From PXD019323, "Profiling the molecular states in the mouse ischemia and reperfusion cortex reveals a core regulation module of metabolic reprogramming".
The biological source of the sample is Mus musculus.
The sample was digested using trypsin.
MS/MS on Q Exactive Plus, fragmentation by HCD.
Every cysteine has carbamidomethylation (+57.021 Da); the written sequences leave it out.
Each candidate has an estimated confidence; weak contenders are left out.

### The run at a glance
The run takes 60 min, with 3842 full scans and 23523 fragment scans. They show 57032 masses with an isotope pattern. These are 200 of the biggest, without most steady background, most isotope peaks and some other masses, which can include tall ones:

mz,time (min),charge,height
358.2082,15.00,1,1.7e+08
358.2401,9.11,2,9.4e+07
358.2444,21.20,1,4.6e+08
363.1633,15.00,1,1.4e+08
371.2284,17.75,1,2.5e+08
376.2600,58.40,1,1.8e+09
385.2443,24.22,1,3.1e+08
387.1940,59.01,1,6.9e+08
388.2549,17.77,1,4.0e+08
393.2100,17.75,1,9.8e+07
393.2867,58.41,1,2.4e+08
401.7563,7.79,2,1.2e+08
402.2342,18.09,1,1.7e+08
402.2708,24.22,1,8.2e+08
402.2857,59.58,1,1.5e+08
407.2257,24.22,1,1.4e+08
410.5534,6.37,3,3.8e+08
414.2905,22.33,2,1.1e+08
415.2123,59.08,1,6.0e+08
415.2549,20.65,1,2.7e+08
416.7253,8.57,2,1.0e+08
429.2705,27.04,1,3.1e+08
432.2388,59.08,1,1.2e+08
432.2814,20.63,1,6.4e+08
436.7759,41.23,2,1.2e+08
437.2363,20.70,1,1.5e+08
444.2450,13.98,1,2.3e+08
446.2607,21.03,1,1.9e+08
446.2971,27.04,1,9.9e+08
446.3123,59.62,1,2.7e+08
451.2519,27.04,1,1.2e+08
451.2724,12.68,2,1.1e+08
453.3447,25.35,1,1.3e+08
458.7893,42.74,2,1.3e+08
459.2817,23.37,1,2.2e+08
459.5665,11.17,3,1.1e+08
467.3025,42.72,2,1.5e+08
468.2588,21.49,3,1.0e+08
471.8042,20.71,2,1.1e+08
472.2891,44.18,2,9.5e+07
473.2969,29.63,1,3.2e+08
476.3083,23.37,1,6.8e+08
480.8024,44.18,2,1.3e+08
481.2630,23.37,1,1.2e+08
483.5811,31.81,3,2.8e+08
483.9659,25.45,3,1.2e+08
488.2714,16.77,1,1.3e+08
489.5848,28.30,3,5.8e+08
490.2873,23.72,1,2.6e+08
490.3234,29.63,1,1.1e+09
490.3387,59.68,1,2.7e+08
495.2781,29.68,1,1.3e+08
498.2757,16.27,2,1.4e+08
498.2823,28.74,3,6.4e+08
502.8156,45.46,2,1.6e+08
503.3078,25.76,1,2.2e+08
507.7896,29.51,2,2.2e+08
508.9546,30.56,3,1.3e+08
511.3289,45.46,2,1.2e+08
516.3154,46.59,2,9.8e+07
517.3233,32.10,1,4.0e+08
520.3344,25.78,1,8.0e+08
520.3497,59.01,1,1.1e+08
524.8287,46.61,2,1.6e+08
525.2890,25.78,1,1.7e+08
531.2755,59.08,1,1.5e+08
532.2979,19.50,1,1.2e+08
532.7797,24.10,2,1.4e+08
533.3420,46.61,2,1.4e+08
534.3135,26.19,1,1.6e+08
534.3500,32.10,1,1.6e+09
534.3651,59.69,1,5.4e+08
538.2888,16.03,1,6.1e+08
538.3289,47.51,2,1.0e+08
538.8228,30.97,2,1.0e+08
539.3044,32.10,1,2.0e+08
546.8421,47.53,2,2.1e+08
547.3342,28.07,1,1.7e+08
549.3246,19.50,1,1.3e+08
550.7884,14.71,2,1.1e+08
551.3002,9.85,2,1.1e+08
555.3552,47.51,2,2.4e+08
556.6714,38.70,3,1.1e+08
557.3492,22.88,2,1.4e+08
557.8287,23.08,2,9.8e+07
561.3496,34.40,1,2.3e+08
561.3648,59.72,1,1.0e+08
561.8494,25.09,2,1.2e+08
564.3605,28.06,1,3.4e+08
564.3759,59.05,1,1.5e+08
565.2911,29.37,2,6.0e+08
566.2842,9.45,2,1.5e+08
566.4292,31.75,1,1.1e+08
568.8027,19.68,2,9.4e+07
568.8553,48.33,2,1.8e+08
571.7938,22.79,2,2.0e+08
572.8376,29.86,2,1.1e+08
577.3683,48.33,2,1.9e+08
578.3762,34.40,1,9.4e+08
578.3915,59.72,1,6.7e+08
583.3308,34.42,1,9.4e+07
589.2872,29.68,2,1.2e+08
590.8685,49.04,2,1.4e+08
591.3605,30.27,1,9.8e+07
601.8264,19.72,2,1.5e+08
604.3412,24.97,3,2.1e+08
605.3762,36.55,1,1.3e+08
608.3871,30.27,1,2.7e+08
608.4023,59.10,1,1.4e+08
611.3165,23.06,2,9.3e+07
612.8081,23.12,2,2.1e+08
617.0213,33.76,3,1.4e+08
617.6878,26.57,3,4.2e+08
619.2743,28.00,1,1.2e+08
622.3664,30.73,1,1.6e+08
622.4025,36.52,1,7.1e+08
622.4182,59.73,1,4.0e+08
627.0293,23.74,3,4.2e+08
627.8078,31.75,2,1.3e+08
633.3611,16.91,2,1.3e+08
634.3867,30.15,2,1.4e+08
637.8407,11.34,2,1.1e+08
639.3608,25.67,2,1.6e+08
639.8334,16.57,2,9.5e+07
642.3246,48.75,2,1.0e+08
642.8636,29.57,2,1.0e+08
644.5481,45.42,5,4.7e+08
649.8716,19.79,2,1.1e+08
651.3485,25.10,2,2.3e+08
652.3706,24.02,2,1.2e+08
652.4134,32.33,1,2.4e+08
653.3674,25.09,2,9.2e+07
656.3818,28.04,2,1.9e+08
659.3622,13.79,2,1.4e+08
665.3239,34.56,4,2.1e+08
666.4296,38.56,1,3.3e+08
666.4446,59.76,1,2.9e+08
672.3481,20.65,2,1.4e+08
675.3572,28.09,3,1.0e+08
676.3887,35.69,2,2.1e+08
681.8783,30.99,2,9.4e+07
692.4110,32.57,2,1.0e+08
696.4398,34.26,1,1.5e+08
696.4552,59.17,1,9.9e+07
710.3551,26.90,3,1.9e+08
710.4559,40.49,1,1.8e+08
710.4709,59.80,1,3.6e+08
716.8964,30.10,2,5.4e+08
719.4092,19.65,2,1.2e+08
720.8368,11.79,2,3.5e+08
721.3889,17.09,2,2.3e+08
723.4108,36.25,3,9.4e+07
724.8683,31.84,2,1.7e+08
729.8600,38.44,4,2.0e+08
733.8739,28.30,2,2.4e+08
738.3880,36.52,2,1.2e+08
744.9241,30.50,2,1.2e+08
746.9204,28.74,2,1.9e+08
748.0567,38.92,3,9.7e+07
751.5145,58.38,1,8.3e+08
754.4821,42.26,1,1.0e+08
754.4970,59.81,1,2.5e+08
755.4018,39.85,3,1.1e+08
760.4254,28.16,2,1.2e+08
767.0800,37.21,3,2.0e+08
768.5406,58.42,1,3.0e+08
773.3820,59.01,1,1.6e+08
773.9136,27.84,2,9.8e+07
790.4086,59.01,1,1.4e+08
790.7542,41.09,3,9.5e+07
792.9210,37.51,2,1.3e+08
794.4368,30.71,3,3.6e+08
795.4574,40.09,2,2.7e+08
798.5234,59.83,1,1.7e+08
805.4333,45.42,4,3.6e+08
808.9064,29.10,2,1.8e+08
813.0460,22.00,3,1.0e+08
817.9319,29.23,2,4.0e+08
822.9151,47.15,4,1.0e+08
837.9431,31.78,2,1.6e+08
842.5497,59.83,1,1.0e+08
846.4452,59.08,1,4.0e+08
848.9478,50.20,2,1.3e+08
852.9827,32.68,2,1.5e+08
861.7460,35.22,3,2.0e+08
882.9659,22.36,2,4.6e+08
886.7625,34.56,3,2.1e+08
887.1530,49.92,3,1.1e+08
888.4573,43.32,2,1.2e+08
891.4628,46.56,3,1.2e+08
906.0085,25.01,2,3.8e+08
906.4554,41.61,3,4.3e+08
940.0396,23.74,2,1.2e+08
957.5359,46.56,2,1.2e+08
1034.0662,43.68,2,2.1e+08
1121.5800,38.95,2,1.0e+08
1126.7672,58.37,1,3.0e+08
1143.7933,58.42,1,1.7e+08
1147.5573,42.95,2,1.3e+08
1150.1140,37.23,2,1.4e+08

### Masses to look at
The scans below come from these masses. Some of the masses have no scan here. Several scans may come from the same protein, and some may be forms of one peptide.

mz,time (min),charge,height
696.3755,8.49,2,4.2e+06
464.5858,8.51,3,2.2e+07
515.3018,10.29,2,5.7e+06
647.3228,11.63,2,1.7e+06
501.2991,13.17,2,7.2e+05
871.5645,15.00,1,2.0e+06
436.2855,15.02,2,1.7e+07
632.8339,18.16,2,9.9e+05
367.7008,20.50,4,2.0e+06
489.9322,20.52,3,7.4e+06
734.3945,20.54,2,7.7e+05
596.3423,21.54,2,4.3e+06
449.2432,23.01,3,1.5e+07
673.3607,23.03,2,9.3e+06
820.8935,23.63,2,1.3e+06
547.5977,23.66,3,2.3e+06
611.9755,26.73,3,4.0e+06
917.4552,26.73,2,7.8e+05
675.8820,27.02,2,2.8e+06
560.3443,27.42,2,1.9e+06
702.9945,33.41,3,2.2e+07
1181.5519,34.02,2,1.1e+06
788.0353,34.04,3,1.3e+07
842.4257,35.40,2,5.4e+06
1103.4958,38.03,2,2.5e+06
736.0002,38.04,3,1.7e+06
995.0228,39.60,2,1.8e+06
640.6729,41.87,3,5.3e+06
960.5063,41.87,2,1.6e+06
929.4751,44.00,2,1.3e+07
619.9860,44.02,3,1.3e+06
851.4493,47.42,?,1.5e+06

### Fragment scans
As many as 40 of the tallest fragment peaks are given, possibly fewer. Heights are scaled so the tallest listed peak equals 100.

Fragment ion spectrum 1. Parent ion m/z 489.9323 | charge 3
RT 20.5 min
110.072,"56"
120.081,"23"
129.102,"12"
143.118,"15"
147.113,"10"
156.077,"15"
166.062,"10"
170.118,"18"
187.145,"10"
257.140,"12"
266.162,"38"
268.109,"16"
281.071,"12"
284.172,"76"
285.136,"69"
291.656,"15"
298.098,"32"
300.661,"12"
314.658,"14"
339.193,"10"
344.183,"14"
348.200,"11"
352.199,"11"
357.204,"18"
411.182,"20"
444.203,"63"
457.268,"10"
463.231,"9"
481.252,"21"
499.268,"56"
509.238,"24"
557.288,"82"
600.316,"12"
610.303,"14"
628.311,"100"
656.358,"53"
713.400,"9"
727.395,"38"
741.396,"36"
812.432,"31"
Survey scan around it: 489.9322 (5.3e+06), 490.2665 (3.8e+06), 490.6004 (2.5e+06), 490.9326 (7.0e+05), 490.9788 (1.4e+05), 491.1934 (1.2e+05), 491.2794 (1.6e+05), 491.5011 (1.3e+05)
Fragment assignments: 147.113 [y1 +K] | 284.172 [y2 +H] | 444.203 [y3 +C] | 557.288 [y4 +L] | 656.358 [y5 +V] | 727.395 [y6 +A] | 285.136 [b2 +FH] | 499.268 [b3 +K[hydroxyisobutyryl]] | 628.311 [b4 +E] | 314.658 [b4²⁺] | 741.396 [b5 +I] | 812.432 [b6 +A] | 129.102 [y1-H2O] | 266.162 [y2-H2O] | 610.303 [b4-H2O] | 257.140 [a2] | 600.316 [a4] | 713.400 [a5] | 298.098 [CH internal] | 344.183 [K[hydroxyisobutyryl]E internal] | 352.199 [HK[hydroxyisobutyryl] internal] | 411.182 [LCH internal] | 457.268 [K[hydroxyisobutyryl]EI internal] | 110.072 [H immonium] | 120.081 [F immonium]
Candidate sequences: {"FHK[hydroxyisobutyryl]EIAVLCHK": 0.90}
Protein: Amphiphysin (Amph, Q7TQF7)

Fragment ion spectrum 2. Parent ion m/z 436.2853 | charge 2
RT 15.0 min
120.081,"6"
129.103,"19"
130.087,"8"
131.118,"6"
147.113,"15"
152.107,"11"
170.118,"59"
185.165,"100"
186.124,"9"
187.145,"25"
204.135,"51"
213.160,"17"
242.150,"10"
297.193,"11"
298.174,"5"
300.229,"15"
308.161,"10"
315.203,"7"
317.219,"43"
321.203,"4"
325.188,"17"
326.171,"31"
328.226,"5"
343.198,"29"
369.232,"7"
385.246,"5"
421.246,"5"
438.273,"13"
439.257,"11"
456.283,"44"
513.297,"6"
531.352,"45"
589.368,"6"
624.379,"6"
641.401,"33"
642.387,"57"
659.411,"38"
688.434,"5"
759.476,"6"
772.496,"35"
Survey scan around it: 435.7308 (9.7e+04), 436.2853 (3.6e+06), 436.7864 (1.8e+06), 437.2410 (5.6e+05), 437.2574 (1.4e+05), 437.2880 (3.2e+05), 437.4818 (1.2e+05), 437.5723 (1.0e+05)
Fragment assignments: 147.113 [y1 +K] | 204.135 [y2 +G] | 317.219 [y3 +L] | 531.352 [y4 +K[hydroxyisobutyryl]] | 659.411 [y5 +Q] | 772.496 [y6 +L] | 213.160 [b2 +VL] | 129.103 [y1-H2O] | 130.087 [y1-NH3] | 186.124 [y2-H2O] | 642.387 [y5-NH3] | 185.165 [a2] | 242.150 [LQ internal] | 300.229 [K[hydroxyisobutyryl]L-CO internal] | 315.203 [QK[hydroxyisobutyryl]-CO internal] | 328.226 [K[hydroxyisobutyryl]L internal] | 343.198 [QK[hydroxyisobutyryl] internal] | 385.246 [K[hydroxyisobutyryl]LG internal] | 456.283 [LQK[hydroxyisobutyryl] internal]
Candidate sequences: {"VLQK[hydroxyisobutyryl]LGK": 0.90}
Protein: Amphiphysin (Amph, Q7TQF7) (or a close relative)

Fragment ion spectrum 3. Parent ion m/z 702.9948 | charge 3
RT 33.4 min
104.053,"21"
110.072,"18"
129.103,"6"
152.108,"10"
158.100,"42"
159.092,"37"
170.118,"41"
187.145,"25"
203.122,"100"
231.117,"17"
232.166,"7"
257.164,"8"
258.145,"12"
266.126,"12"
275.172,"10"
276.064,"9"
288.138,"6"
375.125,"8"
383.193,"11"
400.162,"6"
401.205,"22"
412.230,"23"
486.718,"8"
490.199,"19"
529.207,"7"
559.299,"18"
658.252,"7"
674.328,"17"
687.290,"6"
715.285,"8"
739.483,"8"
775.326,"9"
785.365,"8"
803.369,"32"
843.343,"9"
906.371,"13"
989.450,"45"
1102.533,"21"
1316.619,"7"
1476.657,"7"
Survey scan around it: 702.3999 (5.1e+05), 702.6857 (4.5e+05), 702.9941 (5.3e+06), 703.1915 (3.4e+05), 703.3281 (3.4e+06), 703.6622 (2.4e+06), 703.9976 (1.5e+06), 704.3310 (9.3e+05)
Fragment assignments: 275.172 [y2 +QK] | 412.230 [y3 +H] | 559.299 [y4 +F] | 674.328 [y5 +D] | 803.369 [y6 +E] | 989.450 [y7 +W] | 1102.533 [y8 +L] | 1316.619 [y10 +DV] | 1476.657 [y11 +C] | 231.117 [b2 +MV] | 288.138 [b3 +G] | 906.371 [b7] | 129.103 [y1-H2O] | 258.145 [y2-NH3] | 785.365 [y6-H2O] | 486.718 [y7-NH3²⁺] | 203.122 [a2] | 266.126 [HQ internal] | 276.064 [CD internal] | 383.193 [GEK[hydroxyisobutyryl]-H2O internal] | 400.162 [DFH internal] | 401.205 [GEK[hydroxyisobutyryl] internal] | 490.199 [K[hydroxyisobutyryl]CD internal] | 529.207 [EDFH internal] | 104.053 [M immonium] | 110.072 [H immonium] | 159.092 [W immonium]
Candidate sequences: {"MVGEK[hydroxyisobutyryl]CDVLWEDFHQK": 0.85}
Protein: Amphiphysin (Amph, Q7TQF7)

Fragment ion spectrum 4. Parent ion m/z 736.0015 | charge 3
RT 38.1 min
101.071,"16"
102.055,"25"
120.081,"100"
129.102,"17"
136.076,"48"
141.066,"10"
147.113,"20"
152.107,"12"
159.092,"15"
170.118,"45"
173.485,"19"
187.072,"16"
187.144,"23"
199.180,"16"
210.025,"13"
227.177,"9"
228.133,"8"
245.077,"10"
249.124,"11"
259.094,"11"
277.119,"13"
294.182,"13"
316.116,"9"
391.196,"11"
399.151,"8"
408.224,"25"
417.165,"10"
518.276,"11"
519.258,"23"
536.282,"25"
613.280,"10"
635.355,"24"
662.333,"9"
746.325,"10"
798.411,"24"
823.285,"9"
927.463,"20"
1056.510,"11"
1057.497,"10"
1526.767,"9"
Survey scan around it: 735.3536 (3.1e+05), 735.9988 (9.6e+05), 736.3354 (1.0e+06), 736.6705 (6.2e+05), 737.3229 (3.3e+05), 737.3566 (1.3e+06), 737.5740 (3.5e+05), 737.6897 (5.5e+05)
Fragment assignments: 147.113 [y1 +K] | 294.182 [y2 +F] | 408.224 [y3 +N] | 536.282 [y4 +Q] | 635.355 [y5 +V] | 798.411 [y6 +Y] | 927.463 [y7 +E] | 1056.510 [y8 +E] | 187.072 [b2 +AD] | 316.116 [b3 +E] | 417.165 [b4 +T] | 746.325 [b6 +K[hydroxyisobutyryl]D] | 129.102 [y1-H2O] | 391.196 [y3-NH3] | 518.276 [y4-H2O] | 519.258 [y4-NH3] | 399.151 [b4-H2O] | 613.280 [b5-H2O] | 228.133 [VQ internal] | 245.077 [DE internal] | 249.124 [FE-CO internal] | 259.094 [EE internal] | 277.119 [FE internal] | 101.071 [Q immonium] | 102.055 [E immonium] | 120.081 [F immonium] | 136.076 [Y immonium]
Candidate sequences: {"ADETK[hydroxyisobutyryl]DEQFEEYVQNFK": 0.90}
Protein: Amphiphysin (Amph, Q7TQF7)

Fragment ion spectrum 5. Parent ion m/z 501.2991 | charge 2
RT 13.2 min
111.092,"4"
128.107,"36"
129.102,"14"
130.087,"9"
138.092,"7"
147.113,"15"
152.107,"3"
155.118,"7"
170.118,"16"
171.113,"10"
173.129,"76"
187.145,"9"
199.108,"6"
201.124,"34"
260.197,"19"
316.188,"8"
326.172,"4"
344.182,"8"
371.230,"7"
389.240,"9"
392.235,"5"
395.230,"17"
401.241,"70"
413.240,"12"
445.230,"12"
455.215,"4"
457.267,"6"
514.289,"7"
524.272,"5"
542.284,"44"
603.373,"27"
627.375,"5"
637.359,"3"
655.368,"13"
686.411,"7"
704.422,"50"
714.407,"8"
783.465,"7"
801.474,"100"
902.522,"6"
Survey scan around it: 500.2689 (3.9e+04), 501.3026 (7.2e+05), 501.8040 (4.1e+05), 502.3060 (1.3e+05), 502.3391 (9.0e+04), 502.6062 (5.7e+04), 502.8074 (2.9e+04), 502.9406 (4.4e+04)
Fragment assignments: 147.113 [y1 +K] | 260.197 [y2 +L] | 389.240 [y3 +E] | 603.373 [y4 +K[hydroxyisobutyryl]] | 704.422 [y5 +T] | 801.474 [y6 +P] | 401.241 [y6²⁺] | 902.522 [y7 +T] | 201.124 [b2 +VT] | 129.102 [y1-H2O] | 130.087 [y1-NH3] | 371.230 [y3-H2O] | 686.411 [y5-H2O] | 783.465 [y6-H2O] | 392.235 [y6-H2O²⁺] | 173.129 [a2] | 171.113 [TP-CO internal] | 199.108 [TP internal] | 316.188 [TK[hydroxyisobutyryl] internal] | 326.172 [K[hydroxyisobutyryl]E-H2O internal] | 344.182 [K[hydroxyisobutyryl]E internal] | 395.230 [PTK[hydroxyisobutyryl]-H2O internal] | 413.240 [PTK[hydroxyisobutyryl] internal] | 445.230 [TK[hydroxyisobutyryl]E internal] | 457.267 [K[hydroxyisobutyryl]EL internal] | 514.289 [TPTK[hydroxyisobutyryl] internal] | 542.284 [PTK[hydroxyisobutyryl]E internal] | 655.368 [PTK[hydroxyisobutyryl]EL internal]
Candidate sequences: {"VTPTK[hydroxyisobutyryl]ELK": 0.90}
Protein: Amphiphysin (Amph, Q7TQF7)

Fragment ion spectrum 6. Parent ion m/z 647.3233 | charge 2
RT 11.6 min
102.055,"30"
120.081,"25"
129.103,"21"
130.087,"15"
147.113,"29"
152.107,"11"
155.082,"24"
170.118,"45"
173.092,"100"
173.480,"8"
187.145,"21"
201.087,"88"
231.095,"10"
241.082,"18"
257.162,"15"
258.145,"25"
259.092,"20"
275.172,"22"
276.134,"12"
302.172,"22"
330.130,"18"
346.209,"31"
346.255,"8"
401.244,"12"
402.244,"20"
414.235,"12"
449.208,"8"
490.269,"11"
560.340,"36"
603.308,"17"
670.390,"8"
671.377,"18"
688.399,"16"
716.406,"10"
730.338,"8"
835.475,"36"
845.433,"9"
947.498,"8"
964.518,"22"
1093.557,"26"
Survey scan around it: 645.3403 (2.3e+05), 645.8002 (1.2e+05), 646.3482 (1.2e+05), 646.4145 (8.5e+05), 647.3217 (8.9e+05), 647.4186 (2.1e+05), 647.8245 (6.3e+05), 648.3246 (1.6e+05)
Fragment assignments: 147.113 [y1 +K] | 275.172 [y2 +Q] | 346.209 [y3 +A] | 560.340 [y4 +K[hydroxyisobutyryl]] | 688.399 [y5 +Q] | 835.475 [y6 +F] | 964.518 [y7 +E] | 1093.557 [y8 +E] | 201.087 [b2 +AE] | 330.130 [b3 +E] | 129.103 [y1-H2O] | 130.087 [y1-NH3] | 257.162 [y2-H2O] | 258.145 [y2-NH3] | 671.377 [y5-NH3] | 173.092 [a2] | 241.082 [EE-H2O internal] | 259.092 [EE internal] | 276.134 [FQ internal] | 414.235 [QK[hydroxyisobutyryl]A internal] | 490.269 [FQK[hydroxyisobutyryl] internal] | 102.055 [E immonium] | 120.081 [F immonium]
Candidate sequences: {"AEEEFQK[hydroxyisobutyryl]AQK": 0.90}
Protein: Amphiphysin (Amph, Q7TQF7)

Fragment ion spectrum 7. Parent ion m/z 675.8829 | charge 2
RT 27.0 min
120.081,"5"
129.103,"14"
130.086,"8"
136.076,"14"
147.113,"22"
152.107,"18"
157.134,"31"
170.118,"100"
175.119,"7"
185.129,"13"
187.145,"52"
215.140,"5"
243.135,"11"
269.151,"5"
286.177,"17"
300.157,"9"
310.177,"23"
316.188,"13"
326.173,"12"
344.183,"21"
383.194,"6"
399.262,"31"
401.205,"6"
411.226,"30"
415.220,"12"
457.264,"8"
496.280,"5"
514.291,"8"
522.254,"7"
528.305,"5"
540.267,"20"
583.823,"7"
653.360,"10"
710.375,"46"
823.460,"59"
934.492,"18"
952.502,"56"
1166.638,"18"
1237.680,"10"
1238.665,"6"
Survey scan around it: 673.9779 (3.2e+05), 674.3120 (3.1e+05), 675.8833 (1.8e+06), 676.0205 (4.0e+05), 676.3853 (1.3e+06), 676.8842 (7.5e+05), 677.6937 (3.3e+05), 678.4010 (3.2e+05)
Fragment assignments: 147.113 [y1 +K] | 310.177 [y2 +Y] | 411.226 [y3 +T] | 540.267 [y4 +E] | 653.360 [y5 +L] | 710.375 [y6 +G] | 823.460 [y7 +L] | 952.502 [y8 +E] | 1166.638 [y9 +K[hydroxyisobutyryl]] | 583.823 [y9²⁺] | 1237.680 [y10 +A] | 185.129 [b2 +LA] | 399.262 [b3 +K[hydroxyisobutyryl]] | 528.305 [b4 +E] | 129.103 [y1-H2O] | 130.086 [y1-NH3] | 522.254 [y4-H2O] | 934.492 [y8-H2O] | 157.134 [a2] | 215.140 [EL-CO internal] | 243.135 [EL internal] | 286.177 [AK[hydroxyisobutyryl] internal] | 300.157 [ELG internal] | 316.188 [K[hydroxyisobutyryl]E-CO internal] | 326.173 [K[hydroxyisobutyryl]E-H2O internal] | 344.183 [K[hydroxyisobutyryl]E internal] | 401.205 [GLET internal] | 415.220 [AK[hydroxyisobutyryl]E internal] | 457.264 [K[hydroxyisobutyryl]EL internal] | 514.291 [K[hydroxyisobutyryl]ELG internal] | 136.076 [Y immonium]
Candidate sequences: {"LAK[hydroxyisobutyryl]ELGLETYK": 0.90}
Protein: Amine oxidase [flavin-containing] B (Maob, Q8BW75)

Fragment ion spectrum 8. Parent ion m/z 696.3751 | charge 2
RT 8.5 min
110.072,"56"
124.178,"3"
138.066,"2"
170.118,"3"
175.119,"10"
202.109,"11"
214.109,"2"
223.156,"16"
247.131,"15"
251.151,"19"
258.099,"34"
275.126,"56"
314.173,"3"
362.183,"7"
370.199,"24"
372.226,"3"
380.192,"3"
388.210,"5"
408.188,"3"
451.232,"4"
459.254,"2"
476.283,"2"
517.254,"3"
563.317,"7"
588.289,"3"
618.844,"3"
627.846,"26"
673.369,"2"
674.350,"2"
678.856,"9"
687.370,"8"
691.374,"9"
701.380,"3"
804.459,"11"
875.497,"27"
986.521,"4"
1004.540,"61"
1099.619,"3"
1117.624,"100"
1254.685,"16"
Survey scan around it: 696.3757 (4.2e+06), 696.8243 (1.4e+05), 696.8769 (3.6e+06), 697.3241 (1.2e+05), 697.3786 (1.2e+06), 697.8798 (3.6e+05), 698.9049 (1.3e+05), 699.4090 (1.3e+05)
Fragment assignments: 175.119 [y1 +R] | 476.283 [y3 +SK[hydroxyisobutyryl]] | 563.317 [y4 +S] | 691.374 [y5 +Q] | 804.459 [y6 +L] | 875.497 [y7 +A] | 1004.540 [y8 +E] | 1117.624 [y9 +L] | 1254.685 [y10 +H] | 627.846 [y10²⁺] | 275.126 [b2 +HH] | 388.210 [b3 +L] | 517.254 [b4 +E] | 588.289 [b5 +A] | 701.380 [b6 +L] | 372.226 [y2-NH3] | 459.254 [y3-NH3] | 673.369 [y5-H2O] | 674.350 [y5-NH3] | 986.521 [y8-H2O] | 1099.619 [y9-H2O] | 618.844 [y10-H2O²⁺] | 370.199 [b3-H2O] | 247.131 [a2] | 687.370 [prec-H2O²⁺] | 223.156 [HL-CO internal] | 251.151 [HL internal] | 314.173 [LEA internal] | 362.183 [HLE-H2O internal] | 380.192 [HLE internal] | 451.232 [HLEA internal] | 110.072 [H immonium]
Candidate sequences: {"HHLEALQSSK[hydroxyisobutyryl]R": 0.90}
Protein: Amphiphysin (Amph, Q7TQF7)

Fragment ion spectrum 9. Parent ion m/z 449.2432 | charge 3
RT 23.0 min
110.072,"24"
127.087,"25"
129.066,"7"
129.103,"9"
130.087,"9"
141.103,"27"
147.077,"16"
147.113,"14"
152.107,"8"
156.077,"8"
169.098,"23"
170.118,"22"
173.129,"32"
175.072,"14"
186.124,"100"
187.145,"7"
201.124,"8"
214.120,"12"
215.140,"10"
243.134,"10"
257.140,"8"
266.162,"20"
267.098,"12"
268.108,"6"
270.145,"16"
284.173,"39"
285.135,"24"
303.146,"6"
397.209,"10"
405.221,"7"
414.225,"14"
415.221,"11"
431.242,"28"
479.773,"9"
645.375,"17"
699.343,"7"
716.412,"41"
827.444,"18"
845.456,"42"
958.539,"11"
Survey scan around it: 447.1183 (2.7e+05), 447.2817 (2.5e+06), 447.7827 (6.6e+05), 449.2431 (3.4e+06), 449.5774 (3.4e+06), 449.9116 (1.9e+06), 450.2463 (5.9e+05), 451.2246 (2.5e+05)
Fragment assignments: 147.113 [y1 +K] | 284.173 [y2 +H] | 431.242 [y3 +F] | 645.375 [y4 +K[hydroxyisobutyryl]] | 716.412 [y5 +A] | 845.456 [y6 +E] | 958.539 [y7 +L] | 479.773 [y7²⁺] | 214.120 [b2 +NV] | 129.103 [y1-H2O] | 130.087 [y1-NH3] | 266.162 [y2-H2O] | 827.444 [y6-H2O] | 414.225 [y6-H2O²⁺] | 186.124 [a2] | 147.077 [SS-CO internal] | 173.129 [SL-CO internal] | 175.072 [SS internal] | 201.124 [SL internal] | 215.140 [LE-CO internal] | 243.134 [LE internal] | 257.140 [FH-CO internal] | 285.135 [FH internal] | 397.209 [EAK[hydroxyisobutyryl]-H2O internal] | 415.221 [EAK[hydroxyisobutyryl] internal] | 110.072 [H immonium]
Candidate sequences: {"NVSSLEAK[hydroxyisobutyryl]FHK": 0.90}
Protein: Amphiphysin (Amph, Q7TQF7)

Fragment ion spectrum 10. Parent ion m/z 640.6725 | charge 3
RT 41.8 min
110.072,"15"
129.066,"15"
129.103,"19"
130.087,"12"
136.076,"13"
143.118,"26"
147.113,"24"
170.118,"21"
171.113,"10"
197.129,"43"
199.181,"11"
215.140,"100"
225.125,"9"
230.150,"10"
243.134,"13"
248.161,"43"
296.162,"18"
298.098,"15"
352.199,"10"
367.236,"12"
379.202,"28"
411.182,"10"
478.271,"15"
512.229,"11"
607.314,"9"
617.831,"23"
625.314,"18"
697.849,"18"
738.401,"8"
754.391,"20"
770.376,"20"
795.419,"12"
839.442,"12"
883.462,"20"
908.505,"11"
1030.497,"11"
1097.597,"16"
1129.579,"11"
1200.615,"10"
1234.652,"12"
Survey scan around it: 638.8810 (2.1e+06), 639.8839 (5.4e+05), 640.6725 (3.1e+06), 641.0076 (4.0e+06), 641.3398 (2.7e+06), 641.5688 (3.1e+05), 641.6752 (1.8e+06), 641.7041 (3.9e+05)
Fragment assignments: 147.113 [y1 +K] | 248.161 [y2 +T] | 379.202 [y3 +M] | 478.271 [y4 +V] | 607.314 [y5 +E] | 770.376 [y6 +Y] | 883.462 [y7 +L] | 1097.597 [y8 +K[hydroxyisobutyryl]] | 1234.652 [y9 +H] | 617.831 [y9²⁺] | 697.849 [y10²⁺ +C] | 754.391 [y11²⁺ +L] | 839.442 [y13²⁺ +AV] | 243.134 [b2 +EI] | 129.103 [y1-H2O] | 130.087 [y1-NH3] | 230.150 [y2-H2O] | 225.125 [b2-H2O] | 296.162 [b3-H2O] | 215.140 [a2] | 143.118 [AV-CO internal] | 171.113 [AV internal] | 298.098 [CH internal] | 352.199 [HK[hydroxyisobutyryl] internal] | 411.182 [LCH internal] | 512.229 [CHK[hydroxyisobutyryl] internal] | 625.314 [LCHK[hydroxyisobutyryl] internal] | 110.072 [H immonium] | 136.076 [Y immonium]
Candidate sequences: {"EIAVLCHK[hydroxyisobutyryl]LYEVMTK": 0.90}
Protein: Amphiphysin (Amph, Q7TQF7)

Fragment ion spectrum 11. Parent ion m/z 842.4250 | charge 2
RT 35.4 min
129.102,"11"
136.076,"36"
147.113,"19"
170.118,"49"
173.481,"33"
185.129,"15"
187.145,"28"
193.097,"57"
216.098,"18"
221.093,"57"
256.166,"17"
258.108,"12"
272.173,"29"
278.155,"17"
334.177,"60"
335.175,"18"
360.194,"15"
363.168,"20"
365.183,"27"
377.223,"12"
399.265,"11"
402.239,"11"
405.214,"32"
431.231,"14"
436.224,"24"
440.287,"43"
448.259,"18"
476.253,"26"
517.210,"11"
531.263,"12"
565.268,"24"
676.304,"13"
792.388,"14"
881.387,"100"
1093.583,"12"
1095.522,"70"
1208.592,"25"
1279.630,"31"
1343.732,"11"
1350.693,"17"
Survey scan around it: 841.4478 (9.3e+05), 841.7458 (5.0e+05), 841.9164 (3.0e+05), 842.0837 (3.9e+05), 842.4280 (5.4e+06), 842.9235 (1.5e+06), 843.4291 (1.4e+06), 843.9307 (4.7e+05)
Fragment assignments: 147.113 [y1 +K] | 278.155 [y2 +M] | 365.183 [y3 +S] | 436.224 [y4 +A] | 565.268 [y5 +E] | 881.387 [y8 +GMQ] | 1095.522 [y9 +K[hydroxyisobutyryl]] | 1279.630 [y11 +AI] | 1350.693 [y12 +A] | 221.093 [b2 +GY] | 334.177 [b3 +L] | 405.214 [b4 +A] | 476.253 [b5 +A] | 402.239 [b7²⁺ +IK[hydroxyisobutyryl]] | 129.102 [y1-H2O] | 676.304 [y6-NH3] | 193.097 [a2] | 377.223 [a4] | 448.259 [a5] | 185.129 [LA internal] | 256.166 [LAA internal] | 258.108 [QE internal] | 399.265 [AIK[hydroxyisobutyryl] internal] | 531.263 [K[hydroxyisobutyryl]GMQ internal] | 136.076 [Y immonium]
Candidate sequences: {"GYLAAIK[hydroxyisobutyryl]GMQEASMK": 0.90}
Protein: Amphiphysin (Amph, Q7TQF7)

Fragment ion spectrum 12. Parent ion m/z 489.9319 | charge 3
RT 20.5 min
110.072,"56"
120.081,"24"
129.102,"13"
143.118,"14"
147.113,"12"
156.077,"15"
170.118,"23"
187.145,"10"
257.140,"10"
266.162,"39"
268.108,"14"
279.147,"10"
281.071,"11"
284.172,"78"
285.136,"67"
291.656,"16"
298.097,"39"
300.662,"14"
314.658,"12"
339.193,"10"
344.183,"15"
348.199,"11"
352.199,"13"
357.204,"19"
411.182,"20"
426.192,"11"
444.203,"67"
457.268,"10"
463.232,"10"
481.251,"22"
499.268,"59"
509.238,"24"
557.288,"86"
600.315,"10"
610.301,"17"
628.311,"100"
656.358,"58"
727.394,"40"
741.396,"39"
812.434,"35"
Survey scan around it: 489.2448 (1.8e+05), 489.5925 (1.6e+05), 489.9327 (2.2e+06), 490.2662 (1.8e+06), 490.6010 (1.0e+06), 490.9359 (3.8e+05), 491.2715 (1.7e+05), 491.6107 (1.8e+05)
Same precursor as scan 1 and at about the same time. The peaks in common include that scan's b5, b6, y1, y2, y3, y4, y5 and y6.
Fragment assignments: 147.113 [y1 +K] | 284.172 [y2 +H] | 444.203 [y3 +C] | 557.288 [y4 +L] | 279.147 [y4²⁺] | 656.358 [y5 +V] | 727.394 [y6 +A] | 285.136 [b2 +FH] | 499.268 [b3 +K[hydroxyisobutyryl]] | 628.311 [b4 +E] | 314.658 [b4²⁺] | 741.396 [b5 +I] | 812.434 [b6 +A] | 129.102 [y1-H2O] | 266.162 [y2-H2O] | 426.192 [y3-H2O] | 610.301 [b4-H2O] | 257.140 [a2] | 600.315 [a4] | 298.097 [CH internal] | 344.183 [K[hydroxyisobutyryl]E internal] | 352.199 [HK[hydroxyisobutyryl] internal] | 411.182 [LCH internal] | 457.268 [K[hydroxyisobutyryl]EI internal] | 110.072 [H immonium] | 120.081 [F immonium]
Candidate sequences: {"FHK[hydroxyisobutyryl]EIAVLCHK": 0.90}
Protein: Amphiphysin (Amph, Q7TQF7)

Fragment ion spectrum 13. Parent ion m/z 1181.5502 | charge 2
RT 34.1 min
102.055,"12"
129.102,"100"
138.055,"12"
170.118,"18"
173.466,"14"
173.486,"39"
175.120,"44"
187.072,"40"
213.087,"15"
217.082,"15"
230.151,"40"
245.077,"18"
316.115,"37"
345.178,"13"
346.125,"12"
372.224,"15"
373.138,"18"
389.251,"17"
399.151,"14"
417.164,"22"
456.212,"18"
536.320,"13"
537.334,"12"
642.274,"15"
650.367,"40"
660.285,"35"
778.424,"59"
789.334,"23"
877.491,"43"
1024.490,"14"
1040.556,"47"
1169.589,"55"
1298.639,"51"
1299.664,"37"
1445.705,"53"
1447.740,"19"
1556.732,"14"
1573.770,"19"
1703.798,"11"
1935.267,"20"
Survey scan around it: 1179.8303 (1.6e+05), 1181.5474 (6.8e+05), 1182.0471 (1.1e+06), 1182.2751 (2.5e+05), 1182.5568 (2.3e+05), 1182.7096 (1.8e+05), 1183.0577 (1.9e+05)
Compared with scan 4, the neutral mass is about 156.10 Da heavier. Recurring here: scan 4's b2, b3 and b4.
Fragment assignments: 175.120 [y1 +R] | 389.251 [y2 +K[hydroxyisobutyryl]] | 536.320 [y3 +F] | 650.367 [y4 +N] | 778.424 [y5 +Q] | 877.491 [y6 +V] | 1040.556 [y7 +Y] | 1169.589 [y8 +E] | 1298.639 [y9 +E] | 1445.705 [y10 +F] | 1573.770 [y11 +Q] | 187.072 [b2 +AD] | 316.115 [b3 +E] | 417.164 [b4 +T] | 660.285 [b6 +KD] | 789.334 [b7 +E] | 372.224 [y2-NH3] | 1556.732 [y11-NH3] | 399.151 [b4-H2O] | 642.274 [b6-H2O] | 217.082 [DE-CO internal] | 230.151 [TK internal] | 245.077 [DE internal] | 345.178 [TKD internal] | 346.125 [DET internal] | 373.138 [DEQ internal] | 102.055 [E immonium]
Candidate sequences: {"ADETKDEQFEEYVQNFK[hydroxyisobutyryl]R": 0.90}
Protein: Amphiphysin (Amph, Q7TQF7)

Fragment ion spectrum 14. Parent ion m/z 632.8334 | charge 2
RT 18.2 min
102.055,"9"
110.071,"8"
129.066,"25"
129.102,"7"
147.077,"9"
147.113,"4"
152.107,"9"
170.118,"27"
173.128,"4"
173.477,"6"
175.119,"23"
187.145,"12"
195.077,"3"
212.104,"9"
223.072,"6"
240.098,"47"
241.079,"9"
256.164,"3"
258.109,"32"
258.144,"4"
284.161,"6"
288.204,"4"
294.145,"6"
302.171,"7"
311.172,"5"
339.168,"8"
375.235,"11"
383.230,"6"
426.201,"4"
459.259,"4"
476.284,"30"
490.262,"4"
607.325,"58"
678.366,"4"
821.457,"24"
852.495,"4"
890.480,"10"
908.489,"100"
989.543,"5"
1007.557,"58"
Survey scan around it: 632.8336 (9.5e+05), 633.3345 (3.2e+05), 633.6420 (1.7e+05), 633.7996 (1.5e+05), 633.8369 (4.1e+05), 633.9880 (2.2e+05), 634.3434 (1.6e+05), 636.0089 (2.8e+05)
Fragment assignments: 175.119 [y1 +R] | 288.204 [y2 +I] | 375.235 [y3 +S] | 476.284 [y4 +T] | 607.325 [y5 +M] | 821.457 [y6 +K[hydroxyisobutyryl]] | 908.489 [y7 +S] | 1007.557 [y8 +V] | 258.109 [b2 +EQ] | 459.259 [y4-NH3] | 890.480 [y7-H2O] | 989.543 [y8-H2O] | 240.098 [b2-H2O] | 339.168 [b3-H2O] | 426.201 [b4-H2O] | 102.055 [a1] | 284.161 [SK[hydroxyisobutyryl]-H2O internal] | 302.171 [SK[hydroxyisobutyryl] internal]
Candidate sequences: {"EQVSK[hydroxyisobutyryl]MTSIR": 0.90}
Protein: Nucleoprotein TPR (Tpr, F6ZDS4)

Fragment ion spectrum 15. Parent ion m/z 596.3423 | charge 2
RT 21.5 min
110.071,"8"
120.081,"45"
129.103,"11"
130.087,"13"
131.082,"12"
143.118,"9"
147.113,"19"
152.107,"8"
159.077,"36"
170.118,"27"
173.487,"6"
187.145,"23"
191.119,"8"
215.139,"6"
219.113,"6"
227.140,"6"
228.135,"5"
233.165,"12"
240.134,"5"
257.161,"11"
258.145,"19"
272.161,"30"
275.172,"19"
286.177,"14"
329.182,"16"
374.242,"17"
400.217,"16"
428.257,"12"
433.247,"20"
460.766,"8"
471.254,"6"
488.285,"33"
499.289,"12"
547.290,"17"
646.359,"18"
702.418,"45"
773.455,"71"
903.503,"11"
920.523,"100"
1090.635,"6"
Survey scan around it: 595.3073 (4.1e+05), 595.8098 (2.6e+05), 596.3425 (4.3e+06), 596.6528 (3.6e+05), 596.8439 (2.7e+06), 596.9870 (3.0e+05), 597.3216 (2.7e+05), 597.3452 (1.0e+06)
Fragment assignments: 147.113 [y1 +K] | 275.172 [y2 +Q] | 374.242 [y3 +V] | 488.285 [y4 +N] | 702.418 [y5 +K[hydroxyisobutyryl]] | 773.455 [y6 +A] | 920.523 [y7 +F] | 460.766 [y7²⁺] | 1090.635 [y9 +GI] | 159.077 [b2 +TG] | 272.161 [b3 +I] | 129.103 [y1-H2O] | 130.087 [y1-NH3] | 257.161 [y2-H2O] | 258.145 [y2-NH3] | 471.254 [y4-NH3] | 903.503 [y7-NH3] | 131.082 [a2] | 191.119 [FA-CO internal] | 219.113 [FA internal] | 228.135 [VQ internal] | 286.177 [AK[hydroxyisobutyryl] internal] | 329.182 [K[hydroxyisobutyryl]N internal] | 433.247 [FAK[hydroxyisobutyryl] internal] | 499.289 [AK[hydroxyisobutyryl]NV internal] | 547.290 [FAK[hydroxyisobutyryl]N internal] | 120.081 [F immonium]
Candidate sequences: {"TGIFAK[hydroxyisobutyryl]NVQK": 0.90}
Protein: Amphiphysin (Amph, Q7TQF7)

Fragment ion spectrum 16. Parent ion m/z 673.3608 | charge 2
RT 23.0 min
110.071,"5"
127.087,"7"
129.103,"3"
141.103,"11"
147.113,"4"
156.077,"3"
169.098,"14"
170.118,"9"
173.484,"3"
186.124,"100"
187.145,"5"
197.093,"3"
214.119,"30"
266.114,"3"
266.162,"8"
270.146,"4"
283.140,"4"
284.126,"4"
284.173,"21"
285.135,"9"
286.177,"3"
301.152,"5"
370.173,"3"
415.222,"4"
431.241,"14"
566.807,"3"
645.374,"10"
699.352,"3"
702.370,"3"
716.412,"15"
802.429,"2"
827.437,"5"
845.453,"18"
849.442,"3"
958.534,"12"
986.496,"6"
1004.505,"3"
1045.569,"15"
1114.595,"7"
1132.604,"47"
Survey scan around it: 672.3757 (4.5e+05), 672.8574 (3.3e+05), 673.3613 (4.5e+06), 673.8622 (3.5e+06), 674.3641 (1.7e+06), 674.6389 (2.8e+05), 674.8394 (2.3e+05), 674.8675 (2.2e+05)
The same neutral mass as scan 9, in a different charge state and at about the same time. Shared peaks include scan 9's b2, y1, y2, y3, y4, y5, y6 and y7.
Fragment assignments: 147.113 [y1 +K] | 284.173 [y2 +H] | 431.241 [y3 +F] | 645.374 [y4 +K[hydroxyisobutyryl]] | 716.412 [y5 +A] | 845.453 [y6 +E] | 958.534 [y7 +L] | 1045.569 [y8 +S] | 1132.604 [y9 +S] | 566.807 [y9²⁺] | 214.119 [b2 +NV] | 301.152 [b3 +S] | 129.103 [y1-H2O] | 266.162 [y2-H2O] | 827.437 [y6-H2O] | 1114.595 [y9-H2O] | 197.093 [b2-NH3] | 283.140 [b3-H2O] | 284.126 [b3-NH3] | 370.173 [b4-H2O] | 186.124 [a2] | 285.135 [FH internal] | 286.177 [AK[hydroxyisobutyryl] internal] | 415.222 [EAK[hydroxyisobutyryl] internal] | 110.071 [H immonium]
Candidate sequences: {"NVSSLEAK[hydroxyisobutyryl]FHK": 0.90}
Protein: Amphiphysin (Amph, Q7TQF7)

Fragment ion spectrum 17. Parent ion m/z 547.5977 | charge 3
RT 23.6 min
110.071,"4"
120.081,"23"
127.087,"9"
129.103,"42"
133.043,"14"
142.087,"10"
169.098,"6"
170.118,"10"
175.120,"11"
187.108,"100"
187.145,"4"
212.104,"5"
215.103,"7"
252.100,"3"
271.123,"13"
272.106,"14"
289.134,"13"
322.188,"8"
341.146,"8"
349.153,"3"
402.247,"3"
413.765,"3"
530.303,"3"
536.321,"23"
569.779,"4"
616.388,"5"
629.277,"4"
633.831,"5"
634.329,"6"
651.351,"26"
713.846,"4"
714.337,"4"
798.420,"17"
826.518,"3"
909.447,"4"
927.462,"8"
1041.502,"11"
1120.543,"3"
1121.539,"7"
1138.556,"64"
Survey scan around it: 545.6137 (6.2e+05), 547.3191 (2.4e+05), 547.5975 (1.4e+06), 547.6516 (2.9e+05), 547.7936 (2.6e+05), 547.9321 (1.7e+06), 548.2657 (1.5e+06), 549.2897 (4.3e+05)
Fragment assignments: 175.120 [y1 +R] | 322.188 [y2 +F] | 536.321 [y3 +K[hydroxyisobutyryl]] | 651.351 [y4 +D] | 798.420 [y5 +F] | 927.462 [y6 +E] | 1041.502 [y7 +N] | 1138.556 [y8 +P] | 569.779 [y8²⁺] | 633.831 [y9²⁺ +K] | 713.846 [y10²⁺ +C] | 215.103 [b2 +DV] | 714.337 [b6] | 634.329 [y4-NH3] | 909.447 [y6-H2O] | 1120.543 [y8-H2O] | 1121.539 [y8-NH3] | 349.153 [b6-NH3²⁺] | 187.108 [a2] | 212.104 [PN internal] | 289.134 [CK internal] | 341.146 [PNE internal] | 120.081 [F immonium] | 133.043 [C(cam) immonium]
Candidate sequences: {"DVCKPNEFDK[hydroxyisobutyryl]FR": 0.90}
Protein: Protein Shroom2 (Shroom2, A2ALU4)

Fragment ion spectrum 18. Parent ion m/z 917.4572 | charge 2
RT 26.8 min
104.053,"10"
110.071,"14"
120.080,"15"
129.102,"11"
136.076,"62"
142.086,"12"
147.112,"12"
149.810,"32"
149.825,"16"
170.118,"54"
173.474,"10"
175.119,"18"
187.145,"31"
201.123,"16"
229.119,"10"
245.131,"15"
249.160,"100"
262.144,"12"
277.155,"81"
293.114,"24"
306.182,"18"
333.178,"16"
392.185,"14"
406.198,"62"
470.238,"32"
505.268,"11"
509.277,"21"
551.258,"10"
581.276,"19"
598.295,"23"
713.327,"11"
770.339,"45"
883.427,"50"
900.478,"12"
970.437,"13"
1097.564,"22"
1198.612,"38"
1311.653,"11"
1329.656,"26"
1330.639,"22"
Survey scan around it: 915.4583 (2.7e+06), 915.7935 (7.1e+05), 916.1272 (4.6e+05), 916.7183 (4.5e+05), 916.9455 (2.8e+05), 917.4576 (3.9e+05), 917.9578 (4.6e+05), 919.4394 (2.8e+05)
Fragment assignments: 147.112 [y1 +K] | 262.144 [y2 +D] | 333.178 [y3 +A] | 470.238 [y4 +H] | 598.295 [y5 +Q] | 713.327 [y6 +D] | 770.339 [y7 +G] | 883.427 [y8 +L] | 1097.564 [y9 +K[hydroxyisobutyryl]] | 1198.612 [y10 +T] | 1329.656 [y11 +M] | 277.155 [b2 +LY] | 406.198 [b3 +E] | 505.268 [b4 +V] | 129.102 [y1-H2O] | 581.276 [y5-NH3] | 1311.653 [y11-H2O] | 249.160 [a2] | 201.123 [EV-CO internal] | 229.119 [EV internal] | 293.114 [YE internal] | 392.185 [YEV internal] | 104.053 [M immonium] | 110.071 [H immonium] | 136.076 [Y immonium]
Candidate sequences: {"LYEVMTK[hydroxyisobutyryl]LGDQHADK": 0.90}
Protein: Amphiphysin (Amph, Q7TQF7)

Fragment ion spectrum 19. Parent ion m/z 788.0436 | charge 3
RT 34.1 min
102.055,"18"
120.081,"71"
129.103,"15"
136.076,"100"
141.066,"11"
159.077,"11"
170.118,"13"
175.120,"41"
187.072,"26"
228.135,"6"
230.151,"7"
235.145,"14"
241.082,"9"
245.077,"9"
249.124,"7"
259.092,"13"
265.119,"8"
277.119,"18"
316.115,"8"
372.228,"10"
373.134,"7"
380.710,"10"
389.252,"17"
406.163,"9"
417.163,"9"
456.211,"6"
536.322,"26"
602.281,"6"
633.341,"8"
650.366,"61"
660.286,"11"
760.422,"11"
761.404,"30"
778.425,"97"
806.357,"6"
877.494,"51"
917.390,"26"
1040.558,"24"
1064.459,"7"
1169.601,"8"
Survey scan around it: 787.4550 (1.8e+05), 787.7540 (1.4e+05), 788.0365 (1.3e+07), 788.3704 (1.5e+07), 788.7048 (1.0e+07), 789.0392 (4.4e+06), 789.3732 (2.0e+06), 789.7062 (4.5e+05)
The same neutral mass as scan 13, at another charge and at about the same time. The peaks in common include that scan's y1, y2, y3, y4, y5, y6, y7 and y8.
Fragment assignments: 175.120 [y1 +R] | 389.252 [y2 +K[hydroxyisobutyryl]] | 536.322 [y3 +F] | 650.366 [y4 +N] | 778.425 [y5 +Q] | 877.494 [y6 +V] | 1040.558 [y7 +Y] | 1169.601 [y8 +E] | 187.072 [b2 +AD] | 316.115 [b3 +E] | 417.163 [b4 +T] | 660.286 [b6 +KD] | 917.390 [b8 +EQ] | 1064.459 [b9 +F] | 372.228 [y2-NH3] | 633.341 [y4-NH3] | 761.404 [y5-NH3] | 159.077 [a2] | 228.135 [VQ internal] | 230.151 [TK internal] | 241.082 [EE-H2O internal] | 245.077 [DE internal] | 249.124 [FE-CO internal] | 259.092 [EE internal] | 277.119 [FE internal] | 373.134 [DEQ internal] | 406.163 [FEE internal] | 102.055 [E immonium] | 120.081 [F immonium] | 136.076 [Y immonium]
Candidate sequences: {"ADETKDEQFEEYVQNFK[hydroxyisobutyryl]R": 0.90}
Protein: Amphiphysin (Amph, Q7TQF7)

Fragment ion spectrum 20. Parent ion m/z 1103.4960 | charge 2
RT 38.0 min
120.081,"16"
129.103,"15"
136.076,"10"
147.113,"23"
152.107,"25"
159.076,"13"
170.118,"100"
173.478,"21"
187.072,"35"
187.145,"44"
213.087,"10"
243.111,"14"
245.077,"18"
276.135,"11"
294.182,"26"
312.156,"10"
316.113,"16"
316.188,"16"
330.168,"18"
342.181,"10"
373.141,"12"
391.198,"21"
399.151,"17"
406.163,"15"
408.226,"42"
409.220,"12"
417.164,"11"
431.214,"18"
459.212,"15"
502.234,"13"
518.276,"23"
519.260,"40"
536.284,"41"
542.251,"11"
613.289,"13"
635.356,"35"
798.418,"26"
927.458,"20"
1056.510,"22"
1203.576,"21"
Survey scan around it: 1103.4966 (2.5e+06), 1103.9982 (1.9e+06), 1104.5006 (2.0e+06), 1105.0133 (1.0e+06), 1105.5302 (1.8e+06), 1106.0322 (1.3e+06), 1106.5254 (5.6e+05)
The same neutral mass as scan 4, at another charge and at about the same time. The peaks in common include that scan's y1, y2, y3, y4, y5, y6, y7 and y8.
Fragment assignments: 147.113 [y1 +K] | 294.182 [y2 +F] | 408.226 [y3 +N] | 536.284 [y4 +Q] | 635.356 [y5 +V] | 798.418 [y6 +Y] | 927.458 [y7 +E] | 1056.510 [y8 +E] | 1203.576 [y9 +F] | 187.072 [b2 +AD] | 316.113 [b3 +E] | 417.164 [b4 +T] | 129.103 [y1-H2O] | 391.198 [y3-NH3] | 518.276 [y4-H2O] | 519.260 [y4-NH3] | 399.151 [b4-H2O] | 613.289 [b5-H2O] | 159.076 [a2] | 243.111 [QN internal] | 245.077 [DE internal] | 276.135 [QF internal] | 316.188 [TK[hydroxyisobutyryl] internal] | 330.168 [K[hydroxyisobutyryl]D internal] | 342.181 [VQN internal] | 406.163 [FEE internal] | 431.214 [TK[hydroxyisobutyryl]D internal] | 459.212 [K[hydroxyisobutyryl]DE internal] | 120.081 [F immonium] | 136.076 [Y immonium]
Candidate sequences: {"ADETK[hydroxyisobutyryl]DEQFEEYVQNFK": 0.90}
Protein: Amphiphysin (Amph, Q7TQF7)

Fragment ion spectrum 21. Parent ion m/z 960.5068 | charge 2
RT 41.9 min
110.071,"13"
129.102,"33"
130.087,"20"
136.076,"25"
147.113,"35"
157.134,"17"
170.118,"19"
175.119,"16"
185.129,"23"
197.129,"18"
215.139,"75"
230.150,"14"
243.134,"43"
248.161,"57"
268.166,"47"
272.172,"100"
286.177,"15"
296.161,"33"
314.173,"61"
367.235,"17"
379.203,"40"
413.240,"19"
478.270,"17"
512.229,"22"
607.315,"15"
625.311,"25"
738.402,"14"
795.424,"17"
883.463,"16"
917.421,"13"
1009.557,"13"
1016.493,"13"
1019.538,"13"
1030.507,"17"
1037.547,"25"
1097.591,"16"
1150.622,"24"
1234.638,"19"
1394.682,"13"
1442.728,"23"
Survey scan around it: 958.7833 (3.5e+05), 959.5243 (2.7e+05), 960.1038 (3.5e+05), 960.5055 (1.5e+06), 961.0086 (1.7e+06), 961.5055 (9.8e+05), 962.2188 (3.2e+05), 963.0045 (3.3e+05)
Same neutral mass as scan 10, at another charge and at about the same time. Shared peaks include scan 10's b2, y1, y2, y3, y4, y5, y7 and y8.
Fragment assignments: 147.113 [y1 +K] | 248.161 [y2 +T] | 379.203 [y3 +M] | 478.270 [y4 +V] | 607.315 [y5 +E] | 883.463 [y7 +LY] | 1097.591 [y8 +K[hydroxyisobutyryl]] | 1394.682 [y10 +CH] | 243.134 [b2 +EI] | 314.173 [b3 +A] | 413.240 [b4 +V] | 1037.547 [b8] | 1150.622 [b9 +L] | 1442.728 [b11 +YE] | 129.102 [y1-H2O] | 130.087 [y1-NH3] | 230.150 [y2-H2O] | 296.161 [b3-H2O] | 1019.538 [b8-H2O] | 215.139 [a2] | 286.177 [a3] | 1009.557 [a8] | 157.134 [IA-CO internal] | 185.129 [IA internal] | 512.229 [CHK[hydroxyisobutyryl] internal] | 625.311 [LCHK[hydroxyisobutyryl] internal] | 110.071 [H immonium] | 136.076 [Y immonium]
Candidate sequences: {"EIAVLCHK[hydroxyisobutyryl]LYEVMTK": 0.90}
Protein: Amphiphysin (Amph, Q7TQF7)

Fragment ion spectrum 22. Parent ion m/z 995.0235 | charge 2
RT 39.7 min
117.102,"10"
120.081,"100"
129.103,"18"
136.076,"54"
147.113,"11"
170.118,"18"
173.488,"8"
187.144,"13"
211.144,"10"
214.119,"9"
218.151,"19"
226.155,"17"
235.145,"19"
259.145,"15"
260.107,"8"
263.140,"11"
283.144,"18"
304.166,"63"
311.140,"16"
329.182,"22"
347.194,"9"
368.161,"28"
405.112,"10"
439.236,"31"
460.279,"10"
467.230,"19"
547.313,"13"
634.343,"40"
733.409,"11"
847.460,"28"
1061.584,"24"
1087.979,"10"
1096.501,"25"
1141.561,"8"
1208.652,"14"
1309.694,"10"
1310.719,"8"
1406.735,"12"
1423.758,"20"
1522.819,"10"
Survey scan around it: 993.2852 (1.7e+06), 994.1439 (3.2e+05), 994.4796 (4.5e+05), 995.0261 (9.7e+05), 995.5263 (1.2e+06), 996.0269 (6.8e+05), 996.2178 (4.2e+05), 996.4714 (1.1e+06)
Fragment assignments: 147.113 [y1 +K] | 218.151 [y2 +A] | 347.194 [y3 +E] | 460.279 [y4 +L] | 547.313 [y5 +S] | 634.343 [y6 +S] | 733.409 [y7 +V] | 847.460 [y8 +N] | 1061.584 [y9 +K[hydroxyisobutyryl]] | 1208.652 [y10 +F] | 1309.694 [y11 +T] | 1423.758 [y12 +N] | 1522.819 [y13 +V] | 304.166 [b3 +VGF] | 467.230 [b4 +Y] | 329.182 [y3-H2O] | 1406.735 [y12-NH3] | 129.103 [a2] | 439.236 [a4] | 214.119 [VN internal] | 235.145 [YV-CO internal] | 263.140 [YV internal] | 283.144 [FY-CO internal] | 311.140 [FY internal] | 368.161 [GFY internal] | 120.081 [F immonium] | 136.076 [Y immonium]
Candidate sequences: {"VGFYVNTFK[hydroxyisobutyryl]NVSSLEAK": 0.90}
Protein: Amphiphysin (Amph, Q7TQF7)

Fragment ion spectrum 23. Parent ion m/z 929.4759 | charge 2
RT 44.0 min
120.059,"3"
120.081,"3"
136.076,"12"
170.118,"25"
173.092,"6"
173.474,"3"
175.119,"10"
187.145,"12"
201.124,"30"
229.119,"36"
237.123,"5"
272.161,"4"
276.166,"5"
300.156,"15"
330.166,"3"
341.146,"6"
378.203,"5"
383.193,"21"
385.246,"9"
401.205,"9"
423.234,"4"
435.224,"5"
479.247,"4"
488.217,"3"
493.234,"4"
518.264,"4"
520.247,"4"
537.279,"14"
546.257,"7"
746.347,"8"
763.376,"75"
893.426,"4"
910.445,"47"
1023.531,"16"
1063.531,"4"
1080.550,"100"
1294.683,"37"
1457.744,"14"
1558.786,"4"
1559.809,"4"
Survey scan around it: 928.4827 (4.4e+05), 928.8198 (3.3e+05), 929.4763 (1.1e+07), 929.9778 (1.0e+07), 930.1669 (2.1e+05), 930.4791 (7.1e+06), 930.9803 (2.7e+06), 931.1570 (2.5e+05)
Fragment assignments: 175.119 [y1 +R] | 276.166 [y2 +T] | 423.234 [y3 +F] | 537.279 [y4 +N] | 763.376 [y6 +PE] | 910.445 [y7 +F] | 1023.531 [y8 +L] | 1080.550 [y9 +G] | 1294.683 [y10 +K[hydroxyisobutyryl]] | 1457.744 [y11 +Y] | 1558.786 [y12 +T] | 229.119 [b2 +DL] | 300.156 [b3 +A] | 401.205 [b4 +T] | 520.247 [y4-NH3] | 746.347 [y6-NH3] | 893.426 [y7-NH3] | 1063.531 [y9-NH3] | 383.193 [b4-H2O] | 546.257 [b5-H2O] | 201.124 [a2] | 272.161 [a3] | 173.092 [AT internal] | 341.146 [PEN internal] | 378.203 [YK[hydroxyisobutyryl] internal] | 385.246 [K[hydroxyisobutyryl]GL internal] | 435.224 [YK[hydroxyisobutyryl]G internal] | 488.217 [FPEN internal] | 120.081 [F immonium] | 136.076 [Y immonium]
Candidate sequences: {"DLATYK[hydroxyisobutyryl]GLFPENFTR": 0.90}
Protein: Amphiphysin (Amph, Q7TQF7)

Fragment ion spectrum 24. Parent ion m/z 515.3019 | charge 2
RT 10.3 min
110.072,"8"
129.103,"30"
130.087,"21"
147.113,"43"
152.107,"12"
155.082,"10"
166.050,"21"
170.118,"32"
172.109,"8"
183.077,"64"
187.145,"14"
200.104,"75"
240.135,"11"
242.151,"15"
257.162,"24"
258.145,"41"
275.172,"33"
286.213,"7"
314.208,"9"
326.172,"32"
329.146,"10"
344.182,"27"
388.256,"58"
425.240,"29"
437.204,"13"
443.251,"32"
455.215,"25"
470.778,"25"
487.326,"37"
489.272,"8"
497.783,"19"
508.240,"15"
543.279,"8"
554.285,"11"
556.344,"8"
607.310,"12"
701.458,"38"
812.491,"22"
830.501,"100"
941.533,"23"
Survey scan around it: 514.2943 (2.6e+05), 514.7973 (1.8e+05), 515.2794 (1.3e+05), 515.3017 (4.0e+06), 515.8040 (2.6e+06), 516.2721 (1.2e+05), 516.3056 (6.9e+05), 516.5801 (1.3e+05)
Fragment assignments: 147.113 [y1 +K] | 275.172 [y2 +Q] | 388.256 [y3 +L] | 487.326 [y4 +V] | 701.458 [y5 +K[hydroxyisobutyryl]] | 830.501 [y6 +E] | 200.104 [b2 +AQ] | 329.146 [b3 +E] | 543.279 [b4 +K[hydroxyisobutyryl]] | 129.103 [y1-H2O] | 130.087 [y1-NH3] | 257.162 [y2-H2O] | 258.145 [y2-NH3] | 812.491 [y6-H2O] | 941.533 [y7-NH3] | 470.778 [y7-H2O²⁺] | 183.077 [b2-NH3] | 172.109 [a2] | 242.151 [LQ internal] | 286.213 [K[hydroxyisobutyryl]V-CO internal] | 314.208 [K[hydroxyisobutyryl]V internal] | 326.172 [EK[hydroxyisobutyryl]-H2O internal] | 344.182 [EK[hydroxyisobutyryl] internal] | 425.240 [EK[hydroxyisobutyryl]V-H2O internal] | 443.251 [EK[hydroxyisobutyryl]V internal]
Candidate sequences: {"AQEK[hydroxyisobutyryl]VLQK": 0.90}
Protein: Amphiphysin (Amph, Q7TQF7) (or a close relative)

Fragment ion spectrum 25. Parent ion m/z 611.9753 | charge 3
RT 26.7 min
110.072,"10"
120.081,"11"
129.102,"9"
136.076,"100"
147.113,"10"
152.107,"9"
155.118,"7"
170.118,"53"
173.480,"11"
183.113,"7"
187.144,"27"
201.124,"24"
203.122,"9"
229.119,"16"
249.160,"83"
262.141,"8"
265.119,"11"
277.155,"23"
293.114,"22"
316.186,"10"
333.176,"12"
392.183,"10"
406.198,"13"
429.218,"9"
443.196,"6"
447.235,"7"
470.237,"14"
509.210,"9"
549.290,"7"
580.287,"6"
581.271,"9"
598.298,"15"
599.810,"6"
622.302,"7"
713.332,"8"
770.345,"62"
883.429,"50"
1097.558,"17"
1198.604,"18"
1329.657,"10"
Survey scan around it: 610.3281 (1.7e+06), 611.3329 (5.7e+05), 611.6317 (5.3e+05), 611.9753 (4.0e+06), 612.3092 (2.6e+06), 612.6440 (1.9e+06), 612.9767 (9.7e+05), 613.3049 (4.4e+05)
Same neutral mass as scan 18, in a different charge state and at about the same time. The peaks in common include that scan's y4, y5, y6, y7, y8, y9, y10 and y11.
Fragment assignments: 147.113 [y1 +K] | 262.141 [y2 +D] | 333.176 [y3 +A] | 470.237 [y4 +H] | 598.298 [y5 +Q] | 713.332 [y6 +D] | 770.345 [y7 +G] | 883.429 [y8 +L] | 1097.558 [y9 +K[hydroxyisobutyryl]] | 549.290 [y9²⁺] | 1198.604 [y10 +T] | 599.810 [y10²⁺] | 1329.657 [y11 +M] | 277.155 [b2 +LY] | 406.198 [b3 +E] | 129.102 [y1-H2O] | 580.287 [y5-H2O] | 581.271 [y5-NH3] | 249.160 [a2] | 201.124 [EV-CO internal] | 229.119 [EV internal] | 265.119 [YE-CO internal] | 293.114 [YE internal] | 316.186 [TK[hydroxyisobutyryl] internal] | 392.183 [YEV internal] | 110.072 [H immonium] | 136.076 [Y immonium]
Candidate sequences: {"LYEVMTK[hydroxyisobutyryl]LGDQHADK": 0.90}
Protein: Amphiphysin (Amph, Q7TQF7)

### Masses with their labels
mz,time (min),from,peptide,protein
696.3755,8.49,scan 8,HHLEALQSSK[hydroxyisobutyryl]R,Amph
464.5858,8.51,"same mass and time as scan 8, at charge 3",HHLEALQSSK[hydroxyisobutyryl]R,Amph
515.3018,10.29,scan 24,AQEK[hydroxyisobutyryl]VLQK,Amph (or a close relative)
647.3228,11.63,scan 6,AEEEFQK[hydroxyisobutyryl]AQK,Amph
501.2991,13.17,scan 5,VTPTK[hydroxyisobutyryl]ELK,Amph
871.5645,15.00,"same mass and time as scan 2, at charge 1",VLQK[hydroxyisobutyryl]LGK,Amph (or a close relative)
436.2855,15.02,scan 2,VLQK[hydroxyisobutyryl]LGK,Amph (or a close relative)
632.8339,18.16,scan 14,EQVSK[hydroxyisobutyryl]MTSIR,Tpr
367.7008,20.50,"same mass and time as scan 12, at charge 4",FHK[hydroxyisobutyryl]EIAVLCHK,Amph
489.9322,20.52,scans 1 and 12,FHK[hydroxyisobutyryl]EIAVLCHK,Amph
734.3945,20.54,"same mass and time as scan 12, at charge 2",FHK[hydroxyisobutyryl]EIAVLCHK,Amph
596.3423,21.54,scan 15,TGIFAK[hydroxyisobutyryl]NVQK,Amph
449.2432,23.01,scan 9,NVSSLEAK[hydroxyisobutyryl]FHK,Amph
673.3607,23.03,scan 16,NVSSLEAK[hydroxyisobutyryl]FHK,Amph
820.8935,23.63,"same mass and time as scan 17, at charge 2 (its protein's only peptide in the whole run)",DVCKPNEFDK[hydroxyisobutyryl]FR,Shroom2 (rests on one peptide)
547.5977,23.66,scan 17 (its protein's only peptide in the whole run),DVCKPNEFDK[hydroxyisobutyryl]FR,Shroom2 (rests on one peptide)
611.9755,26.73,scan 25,LYEVMTK[hydroxyisobutyryl]LGDQHADK,Amph
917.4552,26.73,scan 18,LYEVMTK[hydroxyisobutyryl]LGDQHADK,Amph
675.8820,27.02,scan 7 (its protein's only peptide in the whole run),LAK[hydroxyisobutyryl]ELGLETYK,Maob (rests on one peptide)
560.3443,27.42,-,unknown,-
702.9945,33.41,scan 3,MVGEK[hydroxyisobutyryl]CDVLWEDFHQK,Amph
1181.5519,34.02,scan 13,ADETKDEQFEEYVQNFK[hydroxyisobutyryl]R,Amph
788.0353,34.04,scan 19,ADETKDEQFEEYVQNFK[hydroxyisobutyryl]R,Amph
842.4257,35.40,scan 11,GYLAAIK[hydroxyisobutyryl]GMQEASMK,Amph
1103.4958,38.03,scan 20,ADETK[hydroxyisobutyryl]DEQFEEYVQNFK,Amph
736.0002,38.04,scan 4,ADETK[hydroxyisobutyryl]DEQFEEYVQNFK,Amph
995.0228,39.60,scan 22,VGFYVNTFK[hydroxyisobutyryl]NVSSLEAK,Amph
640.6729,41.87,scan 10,EIAVLCHK[hydroxyisobutyryl]LYEVMTK,Amph
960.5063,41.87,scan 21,EIAVLCHK[hydroxyisobutyryl]LYEVMTK,Amph
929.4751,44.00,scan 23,DLATYK[hydroxyisobutyryl]GLFPENFTR,Amph
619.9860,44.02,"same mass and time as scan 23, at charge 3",DLATYK[hydroxyisobutyryl]GLFPENFTR,Amph
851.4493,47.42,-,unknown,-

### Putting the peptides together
- Scans 1, 2, 3, 4, 5, 6, 8, 9, 10, 11, 12, 13, 15, 16, 18, 19, 20, 21, 22, 23, 24 and 25: 16 peptides of Amphiphysin (Amph, Q7TQF7). These scans cover residues 6-15, 20-48, 62-76, 97-112, 150-160, 169-178, 199-241, 309-316 and 669-683 of its 686 residues. 2 of the peptides could also come from a close relative.